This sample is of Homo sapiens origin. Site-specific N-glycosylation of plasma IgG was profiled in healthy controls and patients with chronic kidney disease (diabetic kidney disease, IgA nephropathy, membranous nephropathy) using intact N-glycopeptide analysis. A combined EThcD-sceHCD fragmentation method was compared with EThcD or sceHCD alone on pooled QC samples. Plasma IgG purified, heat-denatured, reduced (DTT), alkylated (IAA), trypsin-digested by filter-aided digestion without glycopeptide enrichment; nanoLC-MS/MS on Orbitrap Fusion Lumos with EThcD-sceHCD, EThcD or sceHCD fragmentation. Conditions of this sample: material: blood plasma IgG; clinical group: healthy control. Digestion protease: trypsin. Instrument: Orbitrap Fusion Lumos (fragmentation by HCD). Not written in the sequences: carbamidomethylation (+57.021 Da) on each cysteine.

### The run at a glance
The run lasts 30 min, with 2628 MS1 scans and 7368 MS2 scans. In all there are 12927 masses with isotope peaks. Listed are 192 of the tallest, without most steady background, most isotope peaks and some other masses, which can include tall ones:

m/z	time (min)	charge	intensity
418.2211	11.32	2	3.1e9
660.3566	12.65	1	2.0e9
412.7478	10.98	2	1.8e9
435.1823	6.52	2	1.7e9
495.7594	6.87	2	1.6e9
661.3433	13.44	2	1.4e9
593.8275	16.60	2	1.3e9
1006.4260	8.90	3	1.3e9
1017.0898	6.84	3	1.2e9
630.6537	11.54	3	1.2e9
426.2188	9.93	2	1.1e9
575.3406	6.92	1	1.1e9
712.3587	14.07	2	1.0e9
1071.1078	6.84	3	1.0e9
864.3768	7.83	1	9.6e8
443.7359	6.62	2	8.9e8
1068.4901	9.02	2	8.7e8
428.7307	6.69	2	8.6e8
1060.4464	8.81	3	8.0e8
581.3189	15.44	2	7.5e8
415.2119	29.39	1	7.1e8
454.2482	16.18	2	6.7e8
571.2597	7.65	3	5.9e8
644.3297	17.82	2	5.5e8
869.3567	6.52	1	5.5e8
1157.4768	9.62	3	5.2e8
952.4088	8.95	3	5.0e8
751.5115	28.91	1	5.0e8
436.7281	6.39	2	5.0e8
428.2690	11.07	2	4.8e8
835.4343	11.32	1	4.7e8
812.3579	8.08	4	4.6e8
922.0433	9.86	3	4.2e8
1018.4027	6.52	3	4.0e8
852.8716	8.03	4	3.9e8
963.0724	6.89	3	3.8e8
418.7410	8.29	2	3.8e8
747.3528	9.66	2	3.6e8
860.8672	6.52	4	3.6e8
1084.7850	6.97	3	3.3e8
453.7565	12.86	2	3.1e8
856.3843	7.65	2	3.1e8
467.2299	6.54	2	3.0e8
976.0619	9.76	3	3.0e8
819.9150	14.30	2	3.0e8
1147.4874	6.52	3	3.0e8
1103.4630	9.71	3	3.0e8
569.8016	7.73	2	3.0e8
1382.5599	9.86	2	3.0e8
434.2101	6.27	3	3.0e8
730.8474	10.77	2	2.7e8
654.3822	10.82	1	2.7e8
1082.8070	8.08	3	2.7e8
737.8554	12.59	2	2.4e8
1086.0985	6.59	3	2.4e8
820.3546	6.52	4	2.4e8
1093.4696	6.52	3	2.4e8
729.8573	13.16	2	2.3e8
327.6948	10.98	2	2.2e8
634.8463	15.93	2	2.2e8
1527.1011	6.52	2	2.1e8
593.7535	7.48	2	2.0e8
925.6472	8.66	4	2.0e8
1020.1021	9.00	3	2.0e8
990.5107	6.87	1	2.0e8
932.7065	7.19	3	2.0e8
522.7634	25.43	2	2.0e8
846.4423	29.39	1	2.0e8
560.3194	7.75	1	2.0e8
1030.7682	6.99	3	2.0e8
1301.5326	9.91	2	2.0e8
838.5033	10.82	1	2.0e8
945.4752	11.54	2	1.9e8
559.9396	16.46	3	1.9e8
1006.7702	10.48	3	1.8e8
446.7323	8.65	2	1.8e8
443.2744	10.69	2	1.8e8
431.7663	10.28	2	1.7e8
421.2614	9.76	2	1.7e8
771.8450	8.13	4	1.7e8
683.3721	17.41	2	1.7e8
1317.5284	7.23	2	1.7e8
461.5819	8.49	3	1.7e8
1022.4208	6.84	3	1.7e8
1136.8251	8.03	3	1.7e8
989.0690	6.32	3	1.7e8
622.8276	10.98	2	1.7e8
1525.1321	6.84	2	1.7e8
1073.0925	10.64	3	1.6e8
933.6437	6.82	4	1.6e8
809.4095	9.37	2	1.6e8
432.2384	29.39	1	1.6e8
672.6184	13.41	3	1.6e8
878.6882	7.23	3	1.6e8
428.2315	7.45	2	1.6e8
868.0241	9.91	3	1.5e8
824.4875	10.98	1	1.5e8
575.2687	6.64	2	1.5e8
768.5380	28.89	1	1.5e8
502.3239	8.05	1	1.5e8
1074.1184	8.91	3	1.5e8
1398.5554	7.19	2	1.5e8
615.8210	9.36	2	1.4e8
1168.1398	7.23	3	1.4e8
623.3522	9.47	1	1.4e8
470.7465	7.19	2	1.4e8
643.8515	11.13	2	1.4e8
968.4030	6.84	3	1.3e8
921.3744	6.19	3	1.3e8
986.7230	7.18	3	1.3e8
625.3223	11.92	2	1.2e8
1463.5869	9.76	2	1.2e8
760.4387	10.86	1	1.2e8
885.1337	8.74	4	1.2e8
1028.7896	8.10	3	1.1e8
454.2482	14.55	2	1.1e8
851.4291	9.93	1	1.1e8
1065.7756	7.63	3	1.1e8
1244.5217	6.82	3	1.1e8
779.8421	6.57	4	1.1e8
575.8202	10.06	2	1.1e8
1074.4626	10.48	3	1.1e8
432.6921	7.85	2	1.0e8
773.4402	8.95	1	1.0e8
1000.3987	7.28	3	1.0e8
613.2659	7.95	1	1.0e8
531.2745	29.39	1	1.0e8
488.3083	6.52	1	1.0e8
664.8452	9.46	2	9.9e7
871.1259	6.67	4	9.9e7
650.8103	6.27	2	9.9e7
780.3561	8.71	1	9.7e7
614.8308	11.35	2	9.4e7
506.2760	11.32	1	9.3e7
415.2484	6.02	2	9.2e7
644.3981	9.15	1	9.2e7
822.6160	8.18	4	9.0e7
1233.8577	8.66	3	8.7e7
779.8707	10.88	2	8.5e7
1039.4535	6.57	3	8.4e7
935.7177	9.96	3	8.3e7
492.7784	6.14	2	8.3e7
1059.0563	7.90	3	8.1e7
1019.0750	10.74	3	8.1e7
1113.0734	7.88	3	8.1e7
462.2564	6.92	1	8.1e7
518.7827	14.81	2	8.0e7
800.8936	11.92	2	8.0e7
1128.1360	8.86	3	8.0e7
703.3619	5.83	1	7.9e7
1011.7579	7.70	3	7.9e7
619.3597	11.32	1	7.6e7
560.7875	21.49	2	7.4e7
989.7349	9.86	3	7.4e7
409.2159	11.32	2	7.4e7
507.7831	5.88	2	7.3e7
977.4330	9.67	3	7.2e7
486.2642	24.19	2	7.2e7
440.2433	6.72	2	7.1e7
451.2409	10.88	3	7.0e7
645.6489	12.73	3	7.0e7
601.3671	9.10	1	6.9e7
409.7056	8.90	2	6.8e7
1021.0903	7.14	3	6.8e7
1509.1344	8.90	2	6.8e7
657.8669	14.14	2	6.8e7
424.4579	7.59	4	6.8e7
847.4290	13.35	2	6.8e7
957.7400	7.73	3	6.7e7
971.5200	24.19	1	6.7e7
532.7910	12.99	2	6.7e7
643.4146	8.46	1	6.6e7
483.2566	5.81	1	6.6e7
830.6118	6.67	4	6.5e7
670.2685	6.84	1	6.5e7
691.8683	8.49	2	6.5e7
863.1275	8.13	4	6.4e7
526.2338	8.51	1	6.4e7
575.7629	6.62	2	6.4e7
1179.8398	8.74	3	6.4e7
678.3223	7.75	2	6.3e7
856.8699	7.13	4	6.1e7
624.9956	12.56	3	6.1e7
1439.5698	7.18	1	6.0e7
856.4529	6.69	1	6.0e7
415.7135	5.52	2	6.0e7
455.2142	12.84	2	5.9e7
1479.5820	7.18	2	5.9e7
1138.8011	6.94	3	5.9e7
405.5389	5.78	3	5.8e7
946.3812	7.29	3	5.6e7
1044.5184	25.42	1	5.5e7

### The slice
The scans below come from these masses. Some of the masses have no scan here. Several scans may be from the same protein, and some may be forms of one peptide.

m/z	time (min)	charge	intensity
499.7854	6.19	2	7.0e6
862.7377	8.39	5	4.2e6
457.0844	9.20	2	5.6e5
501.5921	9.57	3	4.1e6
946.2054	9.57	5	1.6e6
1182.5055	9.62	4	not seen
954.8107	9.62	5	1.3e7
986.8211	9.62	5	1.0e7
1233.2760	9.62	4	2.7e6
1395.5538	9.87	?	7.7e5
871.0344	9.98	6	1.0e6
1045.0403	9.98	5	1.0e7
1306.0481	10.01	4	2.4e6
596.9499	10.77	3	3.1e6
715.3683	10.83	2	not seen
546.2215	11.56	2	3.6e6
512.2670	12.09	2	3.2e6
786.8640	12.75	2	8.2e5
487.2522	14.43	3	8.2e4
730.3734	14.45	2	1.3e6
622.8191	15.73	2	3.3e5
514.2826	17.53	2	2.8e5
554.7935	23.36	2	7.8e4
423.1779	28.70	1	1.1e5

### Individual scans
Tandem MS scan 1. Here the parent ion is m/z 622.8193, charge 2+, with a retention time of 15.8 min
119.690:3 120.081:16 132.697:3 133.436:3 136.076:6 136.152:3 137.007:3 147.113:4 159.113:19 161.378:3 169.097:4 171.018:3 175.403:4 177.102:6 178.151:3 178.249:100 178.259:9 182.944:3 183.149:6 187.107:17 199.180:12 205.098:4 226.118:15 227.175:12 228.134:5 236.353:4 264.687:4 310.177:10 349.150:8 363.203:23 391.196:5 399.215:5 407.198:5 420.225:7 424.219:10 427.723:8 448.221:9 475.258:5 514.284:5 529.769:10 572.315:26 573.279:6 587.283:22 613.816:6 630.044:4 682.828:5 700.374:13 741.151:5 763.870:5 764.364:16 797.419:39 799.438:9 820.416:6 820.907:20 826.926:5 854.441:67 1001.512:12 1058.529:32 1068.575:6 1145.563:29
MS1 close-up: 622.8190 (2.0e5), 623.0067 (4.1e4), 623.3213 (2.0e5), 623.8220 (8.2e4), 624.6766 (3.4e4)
Peptide: VSGFGPIYNYK, 99%
Marked peaks:
| m/z | ion |
|---|---|
| 147.113 | y1 +K |
| 310.177 | y2 +Y |
| 424.219 | y3 +N |
| 587.283 | y4 +Y |
| 700.374 | y5 +I |
| 797.419 | y6 +P |
| 399.215 | y6^2+ |
| 854.441 | y7 +G |
| 427.723 | y7^2+ |
| 1001.512 | y8 +F |
| 1058.529 | y9 +G |
| 529.769 | y9^2+ |
| 1145.563 | y10 +S |
| 573.279 | y10^2+ |
| 187.107 | b2 +VS |
| 391.196 | b4 +GF |
| 448.221 | b5 +G |
| 407.198 | y3-NH3 |
| 169.097 | b2-H2O |
| 226.118 | b3-H2O |
| 159.113 | a2 |
| 363.203 | a4 |
| 420.225 | a5 |
| 613.816 | parent-H2O^2+ |
| 177.102 | internal GF-CO |
| 205.098 | internal GF |
| 349.150 | internal SGFG |
| 120.081 | imm. F |
| 136.076 | imm. Y |

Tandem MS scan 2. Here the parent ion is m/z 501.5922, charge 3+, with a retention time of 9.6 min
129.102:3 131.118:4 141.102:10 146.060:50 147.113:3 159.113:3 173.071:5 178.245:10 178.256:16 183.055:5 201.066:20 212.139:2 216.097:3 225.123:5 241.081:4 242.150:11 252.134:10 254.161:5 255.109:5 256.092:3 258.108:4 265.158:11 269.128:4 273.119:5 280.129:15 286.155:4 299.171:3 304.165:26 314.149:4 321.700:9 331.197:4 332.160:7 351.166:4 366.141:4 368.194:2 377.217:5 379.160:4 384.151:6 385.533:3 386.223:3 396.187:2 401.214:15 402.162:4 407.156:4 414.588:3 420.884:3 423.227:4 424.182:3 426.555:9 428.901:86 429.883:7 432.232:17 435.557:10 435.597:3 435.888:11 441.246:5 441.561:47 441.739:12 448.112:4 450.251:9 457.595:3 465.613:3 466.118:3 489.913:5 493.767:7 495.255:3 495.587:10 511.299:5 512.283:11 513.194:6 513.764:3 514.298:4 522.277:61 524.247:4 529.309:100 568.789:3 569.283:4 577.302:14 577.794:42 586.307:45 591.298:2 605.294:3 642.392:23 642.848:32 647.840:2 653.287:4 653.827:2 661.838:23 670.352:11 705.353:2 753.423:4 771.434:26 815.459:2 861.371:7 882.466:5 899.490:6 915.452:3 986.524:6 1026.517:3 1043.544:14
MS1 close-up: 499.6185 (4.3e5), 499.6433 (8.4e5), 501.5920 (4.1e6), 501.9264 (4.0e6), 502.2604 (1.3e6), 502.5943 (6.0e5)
Peptide: W[Dioxidation]LQGSQELPREK, 90%
Marked peaks:
| m/z | ion |
|---|---|
| 147.113 | y1 +K |
| 529.309 | y4 +PRE |
| 265.158 | y4^2+ |
| 642.392 | y5 +L |
| 321.700 | y5^2+ |
| 771.434 | y6 +E |
| 386.223 | y6^2+ |
| 899.490 | y7 +Q |
| 450.251 | y7^2+ |
| 986.524 | y8 +S |
| 493.767 | y8^2+ |
| 1043.544 | y9 +G |
| 522.277 | y9^2+ |
| 586.307 | y10^2+ +Q |
| 642.848 | y11^2+ +L |
| 428.901 | y11^3+ |
| 332.160 | b2 +W[Dioxidation]L |
| 861.371 | b7 |
| 129.102 | y1-H2O |
| 511.299 | y4-H2O |
| 512.283 | y4-NH3 |
| 753.423 | y6-H2O |
| 377.217 | y6-H2O^2+ |
| 882.466 | y7-NH3 |
| 441.246 | y7-H2O^2+ |
| 441.739 | y7-NH3^2+ |
| 1026.517 | y9-NH3 |
| 513.764 | y9-NH3^2+ |
| 577.302 | y10-H2O^2+ |
| 577.794 | y10-NH3^2+ |
| 314.149 | b2-H2O |
| 304.165 | a2 |
| 495.587 | parent-H2O^3+ |
| 216.097 | internal SQ |
| 242.150 | internal LQ |
| 254.161 | internal PR |
| 255.109 | internal QGS-H2O |
| 258.108 | internal QE |
| 273.119 | internal QGS |
| 299.171 | internal LQG |
| 402.162 | internal GSQE |

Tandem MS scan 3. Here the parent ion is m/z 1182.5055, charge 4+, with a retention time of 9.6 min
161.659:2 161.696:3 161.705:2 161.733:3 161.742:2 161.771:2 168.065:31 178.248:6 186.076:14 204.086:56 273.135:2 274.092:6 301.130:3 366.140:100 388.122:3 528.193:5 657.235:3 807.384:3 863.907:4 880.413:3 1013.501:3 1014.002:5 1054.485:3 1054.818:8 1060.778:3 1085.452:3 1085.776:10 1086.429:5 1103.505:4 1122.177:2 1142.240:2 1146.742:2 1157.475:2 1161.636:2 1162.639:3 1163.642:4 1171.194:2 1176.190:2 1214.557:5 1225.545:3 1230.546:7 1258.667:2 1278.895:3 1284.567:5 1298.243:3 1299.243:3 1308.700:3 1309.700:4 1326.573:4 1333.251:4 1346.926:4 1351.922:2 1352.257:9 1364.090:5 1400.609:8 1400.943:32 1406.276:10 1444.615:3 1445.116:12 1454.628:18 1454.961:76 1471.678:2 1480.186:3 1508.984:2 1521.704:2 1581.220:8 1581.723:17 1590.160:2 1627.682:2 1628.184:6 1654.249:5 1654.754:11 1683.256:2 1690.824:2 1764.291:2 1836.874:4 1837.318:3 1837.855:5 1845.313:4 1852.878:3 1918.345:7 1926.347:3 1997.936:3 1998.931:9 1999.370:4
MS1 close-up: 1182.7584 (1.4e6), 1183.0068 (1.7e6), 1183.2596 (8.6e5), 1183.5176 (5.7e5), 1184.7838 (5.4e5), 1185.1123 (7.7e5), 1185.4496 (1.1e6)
Peptide: no reliable match

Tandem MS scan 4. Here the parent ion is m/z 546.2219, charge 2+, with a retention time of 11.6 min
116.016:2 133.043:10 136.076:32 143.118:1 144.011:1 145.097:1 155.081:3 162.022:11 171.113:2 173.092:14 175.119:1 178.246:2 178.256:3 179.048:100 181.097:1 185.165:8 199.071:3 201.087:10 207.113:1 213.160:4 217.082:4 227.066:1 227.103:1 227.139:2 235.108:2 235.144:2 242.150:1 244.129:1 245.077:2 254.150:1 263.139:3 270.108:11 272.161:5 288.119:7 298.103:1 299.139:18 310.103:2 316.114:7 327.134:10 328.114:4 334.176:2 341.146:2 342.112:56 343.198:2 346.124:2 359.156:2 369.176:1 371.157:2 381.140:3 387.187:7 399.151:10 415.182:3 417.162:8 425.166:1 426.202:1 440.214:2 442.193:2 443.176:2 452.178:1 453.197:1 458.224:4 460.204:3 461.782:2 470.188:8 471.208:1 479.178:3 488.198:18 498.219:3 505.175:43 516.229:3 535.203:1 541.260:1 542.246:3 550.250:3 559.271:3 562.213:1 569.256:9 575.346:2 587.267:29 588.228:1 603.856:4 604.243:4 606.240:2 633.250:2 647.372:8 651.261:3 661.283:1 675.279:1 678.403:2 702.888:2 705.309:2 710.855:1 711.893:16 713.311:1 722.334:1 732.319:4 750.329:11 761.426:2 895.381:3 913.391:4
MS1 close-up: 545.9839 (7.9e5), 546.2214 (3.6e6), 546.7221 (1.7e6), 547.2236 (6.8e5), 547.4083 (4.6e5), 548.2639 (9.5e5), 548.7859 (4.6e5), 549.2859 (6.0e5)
Peptide: AEDTAVYYC, 99%
Marked peaks:
| m/z | ion |
|---|---|
| 179.048 | y1 +C |
| 342.112 | y2 +Y |
| 505.175 | y3 +Y |
| 604.243 | y4 +V |
| 675.279 | y5 +A |
| 201.087 | b2 +AE |
| 316.114 | b3 +D |
| 417.162 | b4 +T |
| 488.198 | b5 +A |
| 587.267 | b6 +V |
| 750.329 | b7 +Y |
| 913.391 | b8 +Y |
| 298.103 | b3-H2O |
| 399.151 | b4-H2O |
| 470.188 | b5-H2O |
| 569.256 | b6-H2O |
| 732.319 | b7-H2O |
| 895.381 | b8-H2O |
| 173.092 | a2 |
| 288.119 | a3 |
| 460.204 | a5 |
| 559.271 | a6 |
| 722.334 | a7 |
| 143.118 | internal AV-CO |
| 171.113 | internal AV |
| 199.071 | internal DT-H2O |
| 217.082 | internal DT |
| 227.066 | internal ED-H2O |
| 235.144 | internal VY-CO |
| 245.077 | internal ED |
| 254.150 | internal TAV-H2O |
| 263.139 | internal VY |
| 272.161 | internal TAV |
| 299.139 | internal YY-CO |
| 327.134 | internal YY |
| 328.114 | internal EDT-H2O |
| 334.176 | internal AVY |
| 346.124 | internal EDT |
| 387.187 | internal DTAV |
| 426.202 | internal VYY |
| 133.043 | imm. C(cam) |
| 136.076 | imm. Y |

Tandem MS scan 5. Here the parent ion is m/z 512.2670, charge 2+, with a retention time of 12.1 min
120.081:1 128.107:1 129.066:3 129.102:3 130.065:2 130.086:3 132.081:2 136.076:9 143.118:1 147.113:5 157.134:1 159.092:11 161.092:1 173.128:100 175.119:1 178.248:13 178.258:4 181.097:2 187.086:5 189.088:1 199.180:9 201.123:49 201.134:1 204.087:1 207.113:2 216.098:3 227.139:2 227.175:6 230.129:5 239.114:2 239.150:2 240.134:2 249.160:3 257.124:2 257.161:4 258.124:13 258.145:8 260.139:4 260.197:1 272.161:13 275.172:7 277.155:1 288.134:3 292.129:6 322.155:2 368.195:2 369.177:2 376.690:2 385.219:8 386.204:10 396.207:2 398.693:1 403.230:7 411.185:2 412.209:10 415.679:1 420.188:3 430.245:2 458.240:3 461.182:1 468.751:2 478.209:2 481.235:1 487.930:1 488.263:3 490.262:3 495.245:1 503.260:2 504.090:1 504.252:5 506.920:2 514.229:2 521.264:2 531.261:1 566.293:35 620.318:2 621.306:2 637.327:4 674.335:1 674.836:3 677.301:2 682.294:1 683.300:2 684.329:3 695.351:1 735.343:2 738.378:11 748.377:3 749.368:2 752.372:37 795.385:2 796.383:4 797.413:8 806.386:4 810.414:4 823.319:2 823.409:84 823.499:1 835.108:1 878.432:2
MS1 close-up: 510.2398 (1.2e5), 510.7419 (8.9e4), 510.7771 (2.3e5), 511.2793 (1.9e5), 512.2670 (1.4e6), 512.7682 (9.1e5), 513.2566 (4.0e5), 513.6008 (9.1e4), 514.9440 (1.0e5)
Peptide: KEKM[Oxidation]SQQK isolated at M+1, 60%; alternatively something unlisted, 40%
Marked peaks:
| m/z | ion |
|---|---|
| 147.113 | y1 +K |
| 275.172 | y2 +Q |
| 403.230 | y3 +Q |
| 490.262 | y4 +S |
| 258.145 | b2 +KE |
| 129.102 | y1-H2O |
| 130.086 | y1-NH3 |
| 257.161 | y2-H2O |
| 385.219 | y3-H2O |
| 386.204 | y3-NH3 |
| 240.134 | b2-H2O |
| 503.260 | parent-NH3^2+ |

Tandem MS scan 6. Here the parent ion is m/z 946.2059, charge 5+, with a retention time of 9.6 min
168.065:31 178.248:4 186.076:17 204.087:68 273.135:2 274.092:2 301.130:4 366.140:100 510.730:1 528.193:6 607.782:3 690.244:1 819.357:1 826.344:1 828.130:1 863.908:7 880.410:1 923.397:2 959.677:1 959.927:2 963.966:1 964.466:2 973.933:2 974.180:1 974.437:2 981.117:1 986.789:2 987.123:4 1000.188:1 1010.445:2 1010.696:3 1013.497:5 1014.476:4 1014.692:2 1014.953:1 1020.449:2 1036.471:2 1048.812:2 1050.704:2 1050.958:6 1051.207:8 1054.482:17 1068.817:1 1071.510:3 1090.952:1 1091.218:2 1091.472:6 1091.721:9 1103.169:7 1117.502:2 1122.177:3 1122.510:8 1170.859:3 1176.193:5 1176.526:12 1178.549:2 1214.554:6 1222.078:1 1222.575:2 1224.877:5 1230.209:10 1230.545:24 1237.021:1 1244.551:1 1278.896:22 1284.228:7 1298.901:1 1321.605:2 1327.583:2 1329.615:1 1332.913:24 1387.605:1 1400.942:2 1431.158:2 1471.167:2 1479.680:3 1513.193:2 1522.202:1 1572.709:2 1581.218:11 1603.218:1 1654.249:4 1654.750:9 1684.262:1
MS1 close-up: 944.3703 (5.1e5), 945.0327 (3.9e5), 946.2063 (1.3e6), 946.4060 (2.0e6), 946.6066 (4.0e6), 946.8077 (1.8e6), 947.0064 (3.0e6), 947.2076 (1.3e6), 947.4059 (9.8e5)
Peptide: HYTN[Glycan:HexNAc4Hex5Fuc1]SSQDVTVPCRVPPPPPCCHPR, 90%
Marked peaks:
| m/z | ion |
|---|---|
| 826.344 | y6 |
| 923.397 | y7 +P |
| 1020.449 | y8 +P |
| 510.730 | y8^2+ |
| 1117.502 | y9 +P |
| 1214.554 | y10 +P |
| 607.782 | y10^2+ |
| 863.908 | y14^2+ |
| 963.966 | y16^2+ +TV |
| 1013.497 | y17^2+ +V |
| 1178.549 | y20^2+ +SQD |
| 1222.078 | y21^2+ +S |
| 301.130 | b2 +HY |
| 1329.615 | b12 |
| 273.135 | a2 |
| 168.065 | ox HexNAc-2H2O |
| 186.076 | ox HexNAc-H2O |
| 204.087 | ox HexNAc |
| 366.140 | ox HexHexNAc |
| 528.193 | ox Hex2HexNAc |
| 986.789 | Y0^3+ |
| 1054.482 | Y1^3+ |
| 1103.169 | Y1+Fuc^3+ |
| 1122.177 | Y2^3+ |
| 1170.859 | Y2+Fuc^3+ |
| 1176.193 | Y3^3+ |
| 1230.209 | Y4^3+ |
| 1284.228 | Y5^3+ |
| 1479.680 | Y0^2+ |
| 1581.218 | Y1^2+ |
| 1654.249 | Y1+Fuc^2+ |
| 964.466 | y16^2+ 13C |
| 987.123 | Y0^3+ 13C |
| 1122.510 | Y2^3+ 13C |
| 1176.526 | Y3^3+ 13C |
| 1222.575 | y21^2+ 13C |
| 1230.545 | Y4^3+ 13C |
| 1654.750 | Y1+Fuc^2+ 13C |

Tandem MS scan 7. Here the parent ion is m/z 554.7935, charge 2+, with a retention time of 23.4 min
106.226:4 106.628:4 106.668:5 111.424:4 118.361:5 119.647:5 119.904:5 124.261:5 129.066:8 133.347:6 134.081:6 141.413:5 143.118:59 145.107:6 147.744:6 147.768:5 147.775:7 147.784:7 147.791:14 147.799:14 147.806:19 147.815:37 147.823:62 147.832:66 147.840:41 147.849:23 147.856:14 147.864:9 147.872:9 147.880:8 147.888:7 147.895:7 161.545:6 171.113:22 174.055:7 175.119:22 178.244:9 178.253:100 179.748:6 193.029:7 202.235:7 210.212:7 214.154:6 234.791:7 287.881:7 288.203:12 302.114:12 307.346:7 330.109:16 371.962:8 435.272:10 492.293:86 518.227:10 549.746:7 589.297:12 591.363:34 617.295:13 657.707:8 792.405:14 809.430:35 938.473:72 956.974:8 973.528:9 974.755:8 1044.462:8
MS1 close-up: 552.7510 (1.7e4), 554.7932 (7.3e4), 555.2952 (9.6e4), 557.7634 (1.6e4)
Peptide: GLEW[Dioxidation]VGFIR, 90%
Marked peaks:
| m/z | ion |
|---|---|
| 175.119 | y1 +R |
| 288.203 | y2 +I |
| 435.272 | y3 +F |
| 492.293 | y4 +G |
| 591.363 | y5 +V |
| 809.430 | y6 +W[Dioxidation] |
| 938.473 | y7 +E |
| 171.113 | b2 +GL |
| 518.227 | b4 +EW[Dioxidation] |
| 617.295 | b5 +V |
| 792.405 | y6-NH3 |
| 143.118 | a2 |
| 589.297 | a5 |

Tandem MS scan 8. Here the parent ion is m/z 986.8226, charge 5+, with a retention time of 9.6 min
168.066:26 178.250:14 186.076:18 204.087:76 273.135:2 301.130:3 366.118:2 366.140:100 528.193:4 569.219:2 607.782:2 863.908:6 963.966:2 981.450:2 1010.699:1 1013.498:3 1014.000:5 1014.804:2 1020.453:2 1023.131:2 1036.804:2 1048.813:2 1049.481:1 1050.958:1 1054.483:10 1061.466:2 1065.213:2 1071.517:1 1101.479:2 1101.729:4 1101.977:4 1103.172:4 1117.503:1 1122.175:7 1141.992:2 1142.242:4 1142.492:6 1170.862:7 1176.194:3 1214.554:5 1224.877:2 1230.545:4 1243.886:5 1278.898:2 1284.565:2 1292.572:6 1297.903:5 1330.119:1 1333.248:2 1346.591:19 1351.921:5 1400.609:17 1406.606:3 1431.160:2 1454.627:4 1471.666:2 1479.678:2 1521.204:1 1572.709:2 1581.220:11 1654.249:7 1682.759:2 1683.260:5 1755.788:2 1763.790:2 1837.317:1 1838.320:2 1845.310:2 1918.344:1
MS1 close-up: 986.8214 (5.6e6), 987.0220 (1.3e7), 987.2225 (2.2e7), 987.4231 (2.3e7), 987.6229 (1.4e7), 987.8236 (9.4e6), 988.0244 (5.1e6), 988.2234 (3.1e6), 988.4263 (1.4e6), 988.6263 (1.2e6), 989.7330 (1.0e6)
Peptide: HYTN[Glycan:HexNAc5Hex5Fuc1]SSQDVTVPCRVPPPPPCCHPR, 90%
Marked peaks:
| m/z | ion |
|---|---|
| 1020.453 | y8 |
| 1117.503 | y9 +P |
| 1214.554 | y10 +P |
| 607.782 | y10^2+ |
| 863.908 | y14^2+ |
| 963.966 | y16^2+ +TV |
| 1013.498 | y17^2+ +V |
| 301.130 | b2 +HY |
| 273.135 | a2 |
| 168.066 | ox HexNAc-2H2O |
| 186.076 | ox HexNAc-H2O |
| 204.087 | ox HexNAc |
| 366.140 | ox HexHexNAc |
| 528.193 | ox Hex2HexNAc |
| 1054.483 | Y1^3+ |
| 1103.172 | Y1+Fuc^3+ |
| 1122.175 | Y2^3+ |
| 1170.862 | Y2+Fuc^3+ |
| 1176.194 | Y3^3+ |
| 1479.678 | Y0^2+ |
| 1581.220 | Y1^2+ |
| 1654.249 | Y1+Fuc^2+ |
| 1682.759 | Y2^2+ |
| 1755.788 | Y2+Fuc^2+ |
| 1763.790 | Y3^2+ |
| 1014.000 | y17^2+ 13C |
| 1683.260 | Y2^2+ 13C |

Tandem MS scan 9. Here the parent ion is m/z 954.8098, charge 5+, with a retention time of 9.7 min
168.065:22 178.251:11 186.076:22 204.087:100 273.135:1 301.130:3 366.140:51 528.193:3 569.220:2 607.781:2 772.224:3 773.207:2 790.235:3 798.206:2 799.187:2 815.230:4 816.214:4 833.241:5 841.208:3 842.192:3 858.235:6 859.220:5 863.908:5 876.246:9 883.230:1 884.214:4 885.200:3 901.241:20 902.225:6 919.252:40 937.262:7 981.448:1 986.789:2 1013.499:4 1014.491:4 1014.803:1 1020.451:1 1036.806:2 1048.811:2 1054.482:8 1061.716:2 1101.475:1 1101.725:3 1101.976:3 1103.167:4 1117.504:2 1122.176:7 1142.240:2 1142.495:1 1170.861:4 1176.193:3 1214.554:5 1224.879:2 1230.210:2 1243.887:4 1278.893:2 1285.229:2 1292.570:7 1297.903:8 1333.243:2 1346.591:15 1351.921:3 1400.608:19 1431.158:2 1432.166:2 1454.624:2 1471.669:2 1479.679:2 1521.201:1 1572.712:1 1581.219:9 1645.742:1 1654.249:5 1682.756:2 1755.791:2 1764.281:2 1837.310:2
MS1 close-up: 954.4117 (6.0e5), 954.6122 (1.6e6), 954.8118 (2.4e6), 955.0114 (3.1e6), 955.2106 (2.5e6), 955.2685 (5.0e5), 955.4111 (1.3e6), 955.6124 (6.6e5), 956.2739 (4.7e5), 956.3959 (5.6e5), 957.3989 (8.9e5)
Peptide: HYTN[Glycan:HexNAc5Hex4Fuc1]SSQDVTVPCRVPPPPPCCHPR isolated at M+2, 90%
Marked peaks:
| m/z | ion |
|---|---|
| 1020.451 | y8 |
| 1117.504 | y9 +P |
| 1214.554 | y10 +P |
| 607.781 | y10^2+ |
| 863.908 | y14^2+ |
| 1013.499 | y17^2+ +VTV |
| 301.130 | b2 +HY |
| 1645.742 | b14 |
| 273.135 | a2 |
| 168.065 | ox HexNAc-2H2O |
| 186.076 | ox HexNAc-H2O |
| 204.087 | ox HexNAc |
| 366.140 | ox HexHexNAc |
| 528.193 | ox Hex2HexNAc |
| 986.789 | Y0^3+ |
| 1054.482 | Y1^3+ |
| 1103.167 | Y1+Fuc^3+ |
| 1122.176 | Y2^3+ |
| 1170.861 | Y2+Fuc^3+ |
| 1176.193 | Y3^3+ |
| 1230.210 | Y4^3+ |
| 1479.679 | Y0^2+ |
| 1581.219 | Y1^2+ |
| 1654.249 | Y1+Fuc^2+ |
| 1682.756 | Y2^2+ |
| 1755.791 | Y2+Fuc^2+ |

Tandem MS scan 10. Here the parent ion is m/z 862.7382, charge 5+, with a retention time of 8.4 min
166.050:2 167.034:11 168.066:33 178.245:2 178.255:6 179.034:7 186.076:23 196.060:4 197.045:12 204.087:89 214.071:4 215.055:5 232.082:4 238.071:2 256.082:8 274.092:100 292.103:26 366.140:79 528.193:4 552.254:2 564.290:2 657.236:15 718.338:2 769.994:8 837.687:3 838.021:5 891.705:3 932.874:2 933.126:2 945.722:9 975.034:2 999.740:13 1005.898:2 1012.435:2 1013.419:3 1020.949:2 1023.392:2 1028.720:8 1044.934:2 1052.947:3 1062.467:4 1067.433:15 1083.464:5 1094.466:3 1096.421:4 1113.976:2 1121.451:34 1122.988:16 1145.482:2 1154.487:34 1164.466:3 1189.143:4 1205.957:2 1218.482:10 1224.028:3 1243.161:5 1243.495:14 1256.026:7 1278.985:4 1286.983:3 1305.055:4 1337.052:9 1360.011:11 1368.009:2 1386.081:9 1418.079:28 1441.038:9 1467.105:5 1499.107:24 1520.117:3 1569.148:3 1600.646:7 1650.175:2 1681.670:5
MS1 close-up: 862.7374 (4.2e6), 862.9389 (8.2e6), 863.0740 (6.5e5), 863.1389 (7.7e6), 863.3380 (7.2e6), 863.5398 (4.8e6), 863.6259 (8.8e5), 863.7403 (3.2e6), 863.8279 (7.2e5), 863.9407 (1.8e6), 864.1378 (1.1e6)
Peptide: no peptide assigned

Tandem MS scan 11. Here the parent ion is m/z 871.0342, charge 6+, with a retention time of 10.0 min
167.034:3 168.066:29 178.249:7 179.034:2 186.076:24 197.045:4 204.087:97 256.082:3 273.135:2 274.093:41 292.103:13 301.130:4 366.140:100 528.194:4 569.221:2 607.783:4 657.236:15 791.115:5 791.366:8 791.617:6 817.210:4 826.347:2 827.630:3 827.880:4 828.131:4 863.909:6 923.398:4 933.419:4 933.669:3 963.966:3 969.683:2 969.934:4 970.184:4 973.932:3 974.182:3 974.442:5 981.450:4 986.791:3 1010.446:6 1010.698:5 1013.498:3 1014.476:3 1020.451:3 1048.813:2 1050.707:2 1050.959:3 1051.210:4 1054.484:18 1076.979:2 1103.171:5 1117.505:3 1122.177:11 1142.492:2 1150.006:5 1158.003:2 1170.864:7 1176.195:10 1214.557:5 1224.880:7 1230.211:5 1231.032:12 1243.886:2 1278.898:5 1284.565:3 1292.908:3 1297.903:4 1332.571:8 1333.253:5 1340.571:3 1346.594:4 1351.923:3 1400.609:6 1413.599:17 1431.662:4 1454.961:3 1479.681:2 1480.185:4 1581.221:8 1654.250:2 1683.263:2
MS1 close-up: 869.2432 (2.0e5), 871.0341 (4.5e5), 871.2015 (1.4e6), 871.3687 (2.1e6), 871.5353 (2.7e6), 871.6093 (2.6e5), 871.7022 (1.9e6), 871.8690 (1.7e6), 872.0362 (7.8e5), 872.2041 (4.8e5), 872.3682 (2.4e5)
Peptide: HYTN[Glycan:HexNAc5Hex5Fuc1NeuAc1]SSQDVTVPCRVPPPPPCCHPR, 90%
Marked peaks:
| m/z | ion |
|---|---|
| 826.347 | y6 |
| 923.398 | y7 +P |
| 1020.451 | y8 +P |
| 1117.505 | y9 +P |
| 1214.557 | y10 +P |
| 607.783 | y10^2+ |
| 863.909 | y14^2+ |
| 963.966 | y16^2+ +TV |
| 1013.498 | y17^2+ +V |
| 301.130 | b2 +HY |
| 273.135 | a2 |
| 168.066 | ox HexNAc-2H2O |
| 186.076 | ox HexNAc-H2O |
| 204.087 | ox HexNAc |
| 274.093 | ox NeuAc-H2O |
| 292.103 | ox NeuAc |
| 366.140 | ox HexHexNAc |
| 528.194 | ox Hex2HexNAc |
| 657.236 | ox HexHexNAcNeuAc |
| 791.115 | Y1^4+ |
| 827.630 | Y1+Fuc^4+ |
| 986.791 | Y0^3+ |
| 1054.484 | Y1^3+ |
| 1103.171 | Y1+Fuc^3+ |
| 1122.177 | Y2^3+ |
| 1170.864 | Y2+Fuc^3+ |
| 1176.195 | Y3^3+ |
| 1230.211 | Y4^3+ |
| 1479.681 | Y0^2+ |
| 1581.221 | Y1^2+ |
| 1654.250 | Y1+Fuc^2+ |
| 791.366 | Y1^4+ 13C |
| 791.617 | Y1^4+ 13C2 |
| 827.880 | Y1+Fuc^4+ 13C |
| 828.131 | Y1+Fuc^4+ 13C2 |
| 1480.185 | Y0^2+ 13C |

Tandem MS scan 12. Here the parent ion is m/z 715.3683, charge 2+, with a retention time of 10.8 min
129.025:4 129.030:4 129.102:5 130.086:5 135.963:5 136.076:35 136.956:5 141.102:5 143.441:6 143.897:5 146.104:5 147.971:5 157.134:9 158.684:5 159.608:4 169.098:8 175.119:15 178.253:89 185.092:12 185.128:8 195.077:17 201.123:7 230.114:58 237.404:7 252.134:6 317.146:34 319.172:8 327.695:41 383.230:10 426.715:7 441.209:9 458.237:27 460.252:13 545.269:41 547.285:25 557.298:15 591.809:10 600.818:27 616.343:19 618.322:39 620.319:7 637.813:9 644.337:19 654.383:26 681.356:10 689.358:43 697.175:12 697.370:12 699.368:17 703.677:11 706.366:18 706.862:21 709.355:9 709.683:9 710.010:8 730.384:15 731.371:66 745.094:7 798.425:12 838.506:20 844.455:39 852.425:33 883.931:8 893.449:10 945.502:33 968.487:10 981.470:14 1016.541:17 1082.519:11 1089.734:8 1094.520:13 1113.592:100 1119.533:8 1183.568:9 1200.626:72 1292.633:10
Peptide: TQSPATLSVSPGER, 99%
Marked peaks:
| m/z | ion |
|---|---|
| 175.119 | y1 +R |
| 458.237 | y4 +PGE |
| 545.269 | y5 +S |
| 644.337 | y6 +V |
| 731.371 | y7 +S |
| 844.455 | y8 +L |
| 945.502 | y9 +T |
| 1016.541 | y10 +A |
| 1113.592 | y11 +P |
| 557.298 | y11^2+ |
| 1200.626 | y12 +S |
| 600.818 | y12^2+ |
| 230.114 | b2 +TQ |
| 317.146 | b3 +S |
| 699.368 | b7 |
| 441.209 | y4-NH3 |
| 591.809 | y12-H2O^2+ |
| 681.356 | b7-H2O |
| 706.366 | parent-H2O^2+ |
| 706.862 | parent-NH3^2+ |
| 141.102 | internal PA-CO |
| 169.098 | internal PA |
| 185.092 | internal SP |
| 201.123 | internal LS |
| 383.230 | internal PATL |

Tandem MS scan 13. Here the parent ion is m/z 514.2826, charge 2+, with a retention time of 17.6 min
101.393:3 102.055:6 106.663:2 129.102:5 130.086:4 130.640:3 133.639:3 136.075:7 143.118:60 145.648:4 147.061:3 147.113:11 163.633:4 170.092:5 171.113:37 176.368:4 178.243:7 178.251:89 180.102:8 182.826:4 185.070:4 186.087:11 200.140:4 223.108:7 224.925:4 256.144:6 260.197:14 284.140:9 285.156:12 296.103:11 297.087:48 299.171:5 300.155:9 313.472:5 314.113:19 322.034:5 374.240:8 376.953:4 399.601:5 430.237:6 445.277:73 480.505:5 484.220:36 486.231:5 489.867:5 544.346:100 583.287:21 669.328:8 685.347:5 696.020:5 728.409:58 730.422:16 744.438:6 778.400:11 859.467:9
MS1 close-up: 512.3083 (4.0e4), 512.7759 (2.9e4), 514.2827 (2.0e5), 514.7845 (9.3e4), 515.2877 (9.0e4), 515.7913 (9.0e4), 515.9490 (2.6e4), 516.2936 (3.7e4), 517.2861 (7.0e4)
Peptide: PWTPTANLK, 98%
Marked peaks:
| m/z | ion |
|---|---|
| 147.113 | y1 +K |
| 260.197 | y2 +L |
| 374.240 | y3 +N |
| 445.277 | y4 +A |
| 284.140 | b2 +PW |
| 583.287 | b5 +TPT |
| 129.102 | y1-H2O |
| 130.086 | y1-NH3 |
| 256.144 | a2 |

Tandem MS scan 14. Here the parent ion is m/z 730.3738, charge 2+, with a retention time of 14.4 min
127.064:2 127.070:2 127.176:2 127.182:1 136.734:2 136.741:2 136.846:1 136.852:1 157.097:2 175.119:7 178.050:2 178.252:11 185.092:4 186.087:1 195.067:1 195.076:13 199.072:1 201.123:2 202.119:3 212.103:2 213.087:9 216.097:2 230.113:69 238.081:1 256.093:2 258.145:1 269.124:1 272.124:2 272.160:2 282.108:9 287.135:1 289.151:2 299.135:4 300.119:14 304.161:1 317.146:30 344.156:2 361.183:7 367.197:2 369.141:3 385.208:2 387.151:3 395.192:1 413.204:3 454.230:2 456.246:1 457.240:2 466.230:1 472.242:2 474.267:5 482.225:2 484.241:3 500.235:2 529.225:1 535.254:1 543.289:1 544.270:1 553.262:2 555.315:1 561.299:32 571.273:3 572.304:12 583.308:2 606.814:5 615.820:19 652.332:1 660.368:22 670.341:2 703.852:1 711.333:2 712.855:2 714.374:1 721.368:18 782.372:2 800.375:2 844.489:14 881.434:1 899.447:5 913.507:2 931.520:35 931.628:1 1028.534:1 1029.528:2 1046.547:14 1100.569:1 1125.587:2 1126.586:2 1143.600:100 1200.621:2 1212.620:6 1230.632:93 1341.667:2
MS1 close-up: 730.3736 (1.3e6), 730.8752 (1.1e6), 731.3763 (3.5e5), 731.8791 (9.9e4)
Peptide: TQSPDSLAVSLGER, 99%
Marked peaks:
| m/z | ion |
|---|---|
| 175.119 | y1 +R |
| 304.161 | y2 +E |
| 361.183 | y3 +G |
| 474.267 | y4 +L |
| 561.299 | y5 +S |
| 660.368 | y6 +V |
| 844.489 | y8 +LA |
| 931.520 | y9 +S |
| 1046.547 | y10 +D |
| 1143.600 | y11 +P |
| 572.304 | y11^2+ |
| 1230.632 | y12 +S |
| 615.820 | y12^2+ |
| 230.113 | b2 +TQ |
| 317.146 | b3 +S |
| 529.225 | b5 +PD |
| 800.375 | b8 +SLA |
| 899.447 | b9 +V |
| 287.135 | y2-NH3 |
| 344.156 | y3-NH3 |
| 457.240 | y4-NH3 |
| 543.289 | y5-H2O |
| 544.270 | y5-NH3 |
| 714.374 | y7-NH3 |
| 913.507 | y9-H2O |
| 1028.534 | y10-H2O |
| 1029.528 | y10-NH3 |
| 1125.587 | y11-H2O |
| 1212.620 | y12-H2O |
| 606.814 | y12-H2O^2+ |
| 1341.667 | y13-NH3 |
| 212.103 | b2-H2O |
| 213.087 | b2-NH3 |
| 299.135 | b3-H2O |
| 300.119 | b3-NH3 |
| 711.333 | b7-H2O |
| 782.372 | b8-H2O |
| 881.434 | b9-H2O |
| 202.119 | a2 |
| 289.151 | a3 |
| 721.368 | parent-H2O^2+ |
| 157.097 | internal SP-CO |
| 185.092 | internal SP |
| 201.123 | internal SL |
| 216.097 | internal QS |
| 258.145 | internal AVS |
| 272.160 | internal SLA |
| 387.151 | internal SPDS |
| 413.204 | internal PDSL |
| 484.241 | internal PDSLA |
| 583.308 | internal PDSLAV |
| 1126.586 | y11-H2O 13C |

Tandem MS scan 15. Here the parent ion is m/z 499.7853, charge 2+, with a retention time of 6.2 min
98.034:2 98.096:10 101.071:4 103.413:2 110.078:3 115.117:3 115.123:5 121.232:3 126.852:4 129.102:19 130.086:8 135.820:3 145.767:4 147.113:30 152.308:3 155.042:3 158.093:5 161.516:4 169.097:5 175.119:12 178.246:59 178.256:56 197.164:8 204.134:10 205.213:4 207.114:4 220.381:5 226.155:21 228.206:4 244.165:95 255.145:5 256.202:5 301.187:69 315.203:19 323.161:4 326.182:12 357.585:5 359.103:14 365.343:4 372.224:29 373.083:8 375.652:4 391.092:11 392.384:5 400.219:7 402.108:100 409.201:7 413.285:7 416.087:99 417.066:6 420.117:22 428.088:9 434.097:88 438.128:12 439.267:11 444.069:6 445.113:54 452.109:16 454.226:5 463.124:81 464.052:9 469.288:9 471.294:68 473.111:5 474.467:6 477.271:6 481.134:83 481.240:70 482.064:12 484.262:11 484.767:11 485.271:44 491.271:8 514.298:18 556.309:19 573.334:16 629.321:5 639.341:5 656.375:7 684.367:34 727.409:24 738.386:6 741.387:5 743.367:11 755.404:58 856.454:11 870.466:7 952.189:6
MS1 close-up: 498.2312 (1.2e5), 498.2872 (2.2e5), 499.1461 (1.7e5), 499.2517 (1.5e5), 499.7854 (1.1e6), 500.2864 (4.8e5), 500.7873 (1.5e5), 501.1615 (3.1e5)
Peptide: K[Methyl]LNDAQAPK, 85%; alternatively something unlisted, 15%
Marked peaks:
| m/z | ion |
|---|---|
| 147.113 | y1 +K |
| 244.165 | y2 +P |
| 315.203 | y3 +A |
| 514.298 | y5 +AQ |
| 629.321 | y6 +D |
| 743.367 | y7 +N |
| 856.454 | y8 +L |
| 256.202 | b2 +K[Methyl]L |
| 485.271 | b4 +ND |
| 556.309 | b5 +A |
| 684.367 | b6 +Q |
| 755.404 | b7 +A |
| 129.102 | y1-H2O |
| 130.086 | y1-NH3 |
| 226.155 | y2-H2O |
| 115.123 | a1 |
| 228.206 | a2 |
| 656.375 | a6 |
| 727.409 | a7 |
| 491.271 | parent-NH3^2+ |
| 101.071 | imm. Q |

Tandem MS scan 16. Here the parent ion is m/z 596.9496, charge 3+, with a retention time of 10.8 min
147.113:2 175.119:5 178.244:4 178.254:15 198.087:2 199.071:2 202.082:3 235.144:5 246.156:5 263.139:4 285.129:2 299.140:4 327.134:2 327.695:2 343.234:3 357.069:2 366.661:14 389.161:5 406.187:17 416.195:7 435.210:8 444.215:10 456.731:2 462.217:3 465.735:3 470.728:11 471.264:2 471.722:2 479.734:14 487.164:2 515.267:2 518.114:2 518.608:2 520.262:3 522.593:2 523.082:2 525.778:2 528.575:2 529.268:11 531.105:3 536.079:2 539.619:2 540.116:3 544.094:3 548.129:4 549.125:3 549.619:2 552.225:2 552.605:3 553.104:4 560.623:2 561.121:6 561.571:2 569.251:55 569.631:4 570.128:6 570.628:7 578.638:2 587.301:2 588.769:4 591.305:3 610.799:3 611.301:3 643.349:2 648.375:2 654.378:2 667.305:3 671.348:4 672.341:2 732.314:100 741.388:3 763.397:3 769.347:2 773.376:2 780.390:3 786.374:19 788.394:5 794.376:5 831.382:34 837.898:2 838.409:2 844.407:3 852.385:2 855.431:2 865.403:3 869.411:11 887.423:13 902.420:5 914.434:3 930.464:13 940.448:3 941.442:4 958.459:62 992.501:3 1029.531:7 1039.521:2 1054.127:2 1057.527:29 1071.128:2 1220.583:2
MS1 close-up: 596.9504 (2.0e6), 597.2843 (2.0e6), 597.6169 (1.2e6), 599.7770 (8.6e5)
Peptide: NSLRAEDTAVYYCAR, 99%
Marked peaks:
| m/z | ion |
|---|---|
| 175.119 | y1 +R |
| 246.156 | y2 +A |
| 406.187 | y3 +C |
| 569.251 | y4 +Y |
| 285.129 | y4^2+ |
| 732.314 | y5 +Y |
| 366.661 | y5^2+ |
| 831.382 | y6 +V |
| 416.195 | y6^2+ |
| 902.420 | y7 +A |
| 794.376 | y13^2+ |
| 837.898 | y14^2+ +S |
| 202.082 | b2 +NS |
| 471.264 | b4 +LR |
| 671.348 | b6 +AE |
| 786.374 | b7 +D |
| 887.423 | b8 +T |
| 444.215 | b8^2+ |
| 958.459 | b9 +A |
| 479.734 | b9^2+ |
| 1057.527 | b10 +V |
| 529.268 | b10^2+ |
| 1220.583 | b11 +Y |
| 610.799 | b11^2+ |
| 389.161 | y3-NH3 |
| 552.225 | y4-NH3 |
| 263.139 | b5-NH3^2+ |
| 769.347 | b7-NH3 |
| 869.411 | b8-H2O |
| 435.210 | b8-H2O^2+ |
| 940.448 | b9-H2O |
| 470.728 | b9-H2O^2+ |
| 1039.521 | b10-H2O |
| 520.262 | b10-H2O^2+ |
| 643.349 | a6 |
| 930.464 | a9 |
| 1029.531 | a10 |
| 299.140 | internal YY-CO |
| 327.134 | internal YY |
| 487.164 | internal YYC |
| 611.301 | b11^2+ 13C |

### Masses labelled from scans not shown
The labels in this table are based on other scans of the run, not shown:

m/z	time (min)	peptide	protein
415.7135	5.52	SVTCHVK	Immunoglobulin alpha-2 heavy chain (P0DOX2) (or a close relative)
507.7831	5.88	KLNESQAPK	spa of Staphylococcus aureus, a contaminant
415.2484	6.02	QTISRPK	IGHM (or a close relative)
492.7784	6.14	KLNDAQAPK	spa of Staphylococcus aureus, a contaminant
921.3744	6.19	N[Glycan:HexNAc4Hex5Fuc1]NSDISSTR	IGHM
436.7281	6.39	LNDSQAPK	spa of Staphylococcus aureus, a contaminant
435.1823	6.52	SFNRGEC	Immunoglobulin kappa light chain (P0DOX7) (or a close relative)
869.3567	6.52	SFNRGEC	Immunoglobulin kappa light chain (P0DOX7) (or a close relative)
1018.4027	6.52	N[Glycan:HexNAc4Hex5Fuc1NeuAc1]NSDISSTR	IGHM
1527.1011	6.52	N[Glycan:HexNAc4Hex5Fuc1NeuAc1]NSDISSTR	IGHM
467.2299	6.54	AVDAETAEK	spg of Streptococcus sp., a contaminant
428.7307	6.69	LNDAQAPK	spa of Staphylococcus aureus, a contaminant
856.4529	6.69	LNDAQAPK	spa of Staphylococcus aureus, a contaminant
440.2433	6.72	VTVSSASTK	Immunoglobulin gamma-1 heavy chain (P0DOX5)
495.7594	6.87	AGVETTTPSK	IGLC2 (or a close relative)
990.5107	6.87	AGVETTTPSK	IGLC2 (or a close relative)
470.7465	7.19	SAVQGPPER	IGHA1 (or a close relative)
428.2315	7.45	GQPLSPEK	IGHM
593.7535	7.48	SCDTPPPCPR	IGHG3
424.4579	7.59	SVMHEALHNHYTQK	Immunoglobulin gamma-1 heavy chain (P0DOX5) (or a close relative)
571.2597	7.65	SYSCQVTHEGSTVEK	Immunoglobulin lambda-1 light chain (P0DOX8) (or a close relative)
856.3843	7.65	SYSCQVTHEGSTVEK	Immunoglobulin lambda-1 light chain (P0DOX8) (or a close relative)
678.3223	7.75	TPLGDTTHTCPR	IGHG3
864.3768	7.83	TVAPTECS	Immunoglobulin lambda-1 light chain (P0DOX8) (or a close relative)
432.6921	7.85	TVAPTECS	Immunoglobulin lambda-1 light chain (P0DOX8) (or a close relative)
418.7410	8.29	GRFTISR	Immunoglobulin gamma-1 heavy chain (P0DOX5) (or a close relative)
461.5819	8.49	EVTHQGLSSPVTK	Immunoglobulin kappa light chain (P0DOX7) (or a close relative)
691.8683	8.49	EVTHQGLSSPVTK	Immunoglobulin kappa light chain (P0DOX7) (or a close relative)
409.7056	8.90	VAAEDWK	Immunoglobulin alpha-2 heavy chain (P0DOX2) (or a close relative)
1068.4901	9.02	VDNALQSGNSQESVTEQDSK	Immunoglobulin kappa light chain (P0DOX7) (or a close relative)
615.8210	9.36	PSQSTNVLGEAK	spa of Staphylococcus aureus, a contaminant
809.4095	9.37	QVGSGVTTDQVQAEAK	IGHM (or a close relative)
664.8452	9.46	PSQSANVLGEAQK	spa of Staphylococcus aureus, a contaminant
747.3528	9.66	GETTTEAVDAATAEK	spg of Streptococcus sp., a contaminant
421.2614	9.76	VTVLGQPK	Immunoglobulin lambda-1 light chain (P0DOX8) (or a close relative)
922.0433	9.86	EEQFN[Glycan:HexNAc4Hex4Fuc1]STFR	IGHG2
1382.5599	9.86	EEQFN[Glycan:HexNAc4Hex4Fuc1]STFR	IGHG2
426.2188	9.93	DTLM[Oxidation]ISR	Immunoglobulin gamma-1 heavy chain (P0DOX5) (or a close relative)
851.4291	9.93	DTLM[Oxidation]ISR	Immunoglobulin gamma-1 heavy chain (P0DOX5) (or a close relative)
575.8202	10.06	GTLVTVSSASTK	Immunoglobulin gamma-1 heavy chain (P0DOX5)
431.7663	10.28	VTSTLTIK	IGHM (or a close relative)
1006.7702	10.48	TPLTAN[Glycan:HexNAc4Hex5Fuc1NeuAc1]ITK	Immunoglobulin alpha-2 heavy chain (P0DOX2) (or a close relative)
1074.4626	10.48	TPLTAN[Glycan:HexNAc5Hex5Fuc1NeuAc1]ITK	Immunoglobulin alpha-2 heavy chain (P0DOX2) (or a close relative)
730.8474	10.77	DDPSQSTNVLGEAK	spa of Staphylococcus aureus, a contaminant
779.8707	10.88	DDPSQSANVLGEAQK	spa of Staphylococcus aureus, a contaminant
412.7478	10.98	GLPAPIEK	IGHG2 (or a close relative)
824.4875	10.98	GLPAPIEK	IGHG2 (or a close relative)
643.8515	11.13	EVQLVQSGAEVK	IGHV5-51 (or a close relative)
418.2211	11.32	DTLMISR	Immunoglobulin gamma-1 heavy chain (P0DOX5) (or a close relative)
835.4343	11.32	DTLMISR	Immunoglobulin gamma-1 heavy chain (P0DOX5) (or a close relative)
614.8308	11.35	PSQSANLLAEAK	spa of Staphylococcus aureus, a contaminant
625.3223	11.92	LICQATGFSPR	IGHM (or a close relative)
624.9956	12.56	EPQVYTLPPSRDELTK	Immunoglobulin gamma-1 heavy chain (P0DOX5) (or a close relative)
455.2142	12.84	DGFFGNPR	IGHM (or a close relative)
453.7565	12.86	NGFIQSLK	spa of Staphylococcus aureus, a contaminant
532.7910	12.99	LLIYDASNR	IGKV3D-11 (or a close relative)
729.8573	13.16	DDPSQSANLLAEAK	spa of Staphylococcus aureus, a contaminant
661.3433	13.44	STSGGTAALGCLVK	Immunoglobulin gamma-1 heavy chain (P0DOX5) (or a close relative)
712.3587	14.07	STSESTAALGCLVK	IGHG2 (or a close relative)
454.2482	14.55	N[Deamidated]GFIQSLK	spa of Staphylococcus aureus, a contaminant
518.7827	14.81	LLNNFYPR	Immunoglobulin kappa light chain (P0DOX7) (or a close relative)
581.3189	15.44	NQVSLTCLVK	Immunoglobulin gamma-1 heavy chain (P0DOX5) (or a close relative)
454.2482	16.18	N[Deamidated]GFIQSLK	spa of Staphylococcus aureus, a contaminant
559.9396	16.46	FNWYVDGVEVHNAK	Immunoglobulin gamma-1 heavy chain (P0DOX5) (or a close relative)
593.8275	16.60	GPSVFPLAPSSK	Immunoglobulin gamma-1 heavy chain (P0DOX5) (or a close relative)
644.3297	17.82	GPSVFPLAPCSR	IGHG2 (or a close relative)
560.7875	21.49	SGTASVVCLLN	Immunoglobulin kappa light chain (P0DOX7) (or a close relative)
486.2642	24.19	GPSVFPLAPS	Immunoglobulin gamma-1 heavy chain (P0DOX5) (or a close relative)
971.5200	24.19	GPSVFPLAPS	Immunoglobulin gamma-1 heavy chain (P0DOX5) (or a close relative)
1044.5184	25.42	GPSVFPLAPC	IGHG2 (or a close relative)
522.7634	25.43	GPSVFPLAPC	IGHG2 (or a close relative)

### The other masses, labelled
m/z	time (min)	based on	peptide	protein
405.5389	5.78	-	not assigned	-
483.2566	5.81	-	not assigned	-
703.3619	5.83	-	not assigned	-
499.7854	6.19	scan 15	K[Methyl]LNDAQAPK	spa of Staphylococcus aureus, a contaminant
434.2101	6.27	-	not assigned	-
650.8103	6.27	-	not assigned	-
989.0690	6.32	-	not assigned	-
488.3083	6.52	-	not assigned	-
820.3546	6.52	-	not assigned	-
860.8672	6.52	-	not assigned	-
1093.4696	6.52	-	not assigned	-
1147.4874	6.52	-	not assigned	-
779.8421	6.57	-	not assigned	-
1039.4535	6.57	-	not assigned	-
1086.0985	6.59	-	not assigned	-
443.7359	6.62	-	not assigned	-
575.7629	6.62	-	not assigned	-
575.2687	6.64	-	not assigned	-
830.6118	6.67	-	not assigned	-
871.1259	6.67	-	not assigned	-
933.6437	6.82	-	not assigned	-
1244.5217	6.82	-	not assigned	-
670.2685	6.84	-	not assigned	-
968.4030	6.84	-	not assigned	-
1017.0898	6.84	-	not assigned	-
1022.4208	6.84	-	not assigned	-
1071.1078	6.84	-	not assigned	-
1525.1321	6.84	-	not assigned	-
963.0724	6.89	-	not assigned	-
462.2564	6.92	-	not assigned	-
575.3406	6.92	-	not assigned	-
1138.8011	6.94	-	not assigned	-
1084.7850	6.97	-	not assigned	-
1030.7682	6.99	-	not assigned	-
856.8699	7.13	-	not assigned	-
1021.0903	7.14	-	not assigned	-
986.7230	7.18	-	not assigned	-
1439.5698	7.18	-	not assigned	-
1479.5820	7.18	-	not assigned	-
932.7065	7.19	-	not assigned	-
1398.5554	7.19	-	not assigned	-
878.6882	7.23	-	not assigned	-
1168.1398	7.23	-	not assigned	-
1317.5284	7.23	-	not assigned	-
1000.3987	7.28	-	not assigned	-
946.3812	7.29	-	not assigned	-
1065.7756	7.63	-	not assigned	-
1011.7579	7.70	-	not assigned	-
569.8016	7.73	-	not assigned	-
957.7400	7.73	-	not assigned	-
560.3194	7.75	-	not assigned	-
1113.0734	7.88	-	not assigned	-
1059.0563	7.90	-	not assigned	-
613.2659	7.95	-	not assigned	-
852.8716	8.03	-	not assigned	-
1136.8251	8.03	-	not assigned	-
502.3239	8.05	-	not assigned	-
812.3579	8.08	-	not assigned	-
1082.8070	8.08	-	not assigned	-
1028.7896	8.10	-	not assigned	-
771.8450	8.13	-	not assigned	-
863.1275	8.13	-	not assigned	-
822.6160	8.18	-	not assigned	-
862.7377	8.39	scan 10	not assigned	-
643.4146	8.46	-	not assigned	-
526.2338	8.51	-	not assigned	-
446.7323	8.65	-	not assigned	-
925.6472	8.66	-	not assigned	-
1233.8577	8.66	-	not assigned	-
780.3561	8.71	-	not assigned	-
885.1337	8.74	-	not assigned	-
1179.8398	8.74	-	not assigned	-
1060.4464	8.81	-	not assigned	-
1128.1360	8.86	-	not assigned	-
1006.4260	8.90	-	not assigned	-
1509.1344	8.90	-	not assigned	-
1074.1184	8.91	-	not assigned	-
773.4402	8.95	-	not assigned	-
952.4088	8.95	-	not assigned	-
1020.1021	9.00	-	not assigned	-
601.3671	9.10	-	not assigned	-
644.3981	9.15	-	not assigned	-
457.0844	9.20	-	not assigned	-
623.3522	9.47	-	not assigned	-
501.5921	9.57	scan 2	W[Dioxidation]LQGSQELPREK	Immunoglobulin alpha-2 heavy chain (P0DOX2) (or a close relative)
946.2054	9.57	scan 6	HYTN[Glycan:HexNAc4Hex5Fuc1]SSQDVTVPCRVPPPPPCCHPR	Immunoglobulin alpha-2 heavy chain (P0DOX2) (or a close relative)
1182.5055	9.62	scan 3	not assigned	-
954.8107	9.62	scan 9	HYTN[Glycan:HexNAc5Hex4Fuc1]SSQDVTVPCRVPPPPPCCHPR isolated at M+2	Immunoglobulin alpha-2 heavy chain (P0DOX2) (or a close relative)
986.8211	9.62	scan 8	HYTN[Glycan:HexNAc5Hex5Fuc1]SSQDVTVPCRVPPPPPCCHPR	Immunoglobulin alpha-2 heavy chain (P0DOX2) (or a close relative)
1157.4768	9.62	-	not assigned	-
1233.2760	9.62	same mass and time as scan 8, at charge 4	HYTN[Glycan:HexNAc5Hex5Fuc1]SSQDVTVPCRVPPPPPCCHPR	Immunoglobulin alpha-2 heavy chain (P0DOX2) (or a close relative)
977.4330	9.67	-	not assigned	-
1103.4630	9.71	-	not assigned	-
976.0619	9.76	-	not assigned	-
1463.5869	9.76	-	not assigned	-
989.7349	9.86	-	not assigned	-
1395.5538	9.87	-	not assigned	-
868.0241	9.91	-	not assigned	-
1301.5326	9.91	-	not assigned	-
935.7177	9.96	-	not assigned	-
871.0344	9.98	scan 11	HYTN[Glycan:HexNAc5Hex5Fuc1NeuAc1]SSQDVTVPCRVPPPPPCCHPR	Immunoglobulin alpha-2 heavy chain (P0DOX2) (or a close relative)
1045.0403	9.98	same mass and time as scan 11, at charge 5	HYTN[Glycan:HexNAc5Hex5Fuc1NeuAc1]SSQDVTVPCRVPPPPPCCHPR	Immunoglobulin alpha-2 heavy chain (P0DOX2) (or a close relative)
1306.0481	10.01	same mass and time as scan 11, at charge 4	HYTN[Glycan:HexNAc5Hex5Fuc1NeuAc1]SSQDVTVPCRVPPPPPCCHPR	Immunoglobulin alpha-2 heavy chain (P0DOX2) (or a close relative)
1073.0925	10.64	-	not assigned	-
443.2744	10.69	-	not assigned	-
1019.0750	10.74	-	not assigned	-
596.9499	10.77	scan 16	NSLRAEDTAVYYCAR	Immunoglobulin alpha-2 heavy chain (P0DOX2) (or a close relative)
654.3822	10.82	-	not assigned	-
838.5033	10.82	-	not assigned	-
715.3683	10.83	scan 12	TQSPATLSVSPGER	IGKV3D-15 (or a close relative)
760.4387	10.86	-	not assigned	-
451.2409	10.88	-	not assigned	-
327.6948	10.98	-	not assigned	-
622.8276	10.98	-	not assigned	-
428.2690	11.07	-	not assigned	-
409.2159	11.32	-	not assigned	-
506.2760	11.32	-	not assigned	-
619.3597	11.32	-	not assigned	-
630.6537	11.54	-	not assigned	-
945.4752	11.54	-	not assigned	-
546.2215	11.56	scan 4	AEDTAVYYC	Immunoglobulin alpha-2 heavy chain (P0DOX2) (or a close relative)
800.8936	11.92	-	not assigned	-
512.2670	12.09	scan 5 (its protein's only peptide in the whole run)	KEKM[Oxidation]SQQK isolated at M+1 (uncertain)	PNPLA8, if the peptide is right (rests on one peptide)
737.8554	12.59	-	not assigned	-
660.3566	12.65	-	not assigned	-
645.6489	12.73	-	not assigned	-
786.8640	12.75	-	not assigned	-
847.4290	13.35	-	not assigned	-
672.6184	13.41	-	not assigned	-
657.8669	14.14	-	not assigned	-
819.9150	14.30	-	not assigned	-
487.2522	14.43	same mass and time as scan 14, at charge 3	TQSPDSLAVSLGER	IGKV4-1
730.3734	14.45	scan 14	TQSPDSLAVSLGER	IGKV4-1
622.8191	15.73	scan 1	VSGFGPIYNYK	C4BPA
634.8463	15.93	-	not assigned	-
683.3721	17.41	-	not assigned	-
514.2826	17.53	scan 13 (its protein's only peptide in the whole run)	PWTPTANLK	E2F7 (or a close relative) (rests on one peptide)
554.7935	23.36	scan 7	GLEW[Dioxidation]VGFIR	IGHV3-49
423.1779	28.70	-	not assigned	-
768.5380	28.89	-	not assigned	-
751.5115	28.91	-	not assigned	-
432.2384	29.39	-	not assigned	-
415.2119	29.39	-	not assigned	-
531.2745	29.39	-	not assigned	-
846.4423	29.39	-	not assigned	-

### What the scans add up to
- Scans 2, 4, 6, 8, 9, 11 and 16: 4 peptides of Immunoglobulin alpha-2 heavy chain (P0DOX2). These scans cover residues 83-97, 204-228 and 366-377 of its 455 residues. Each could also come from a close relative.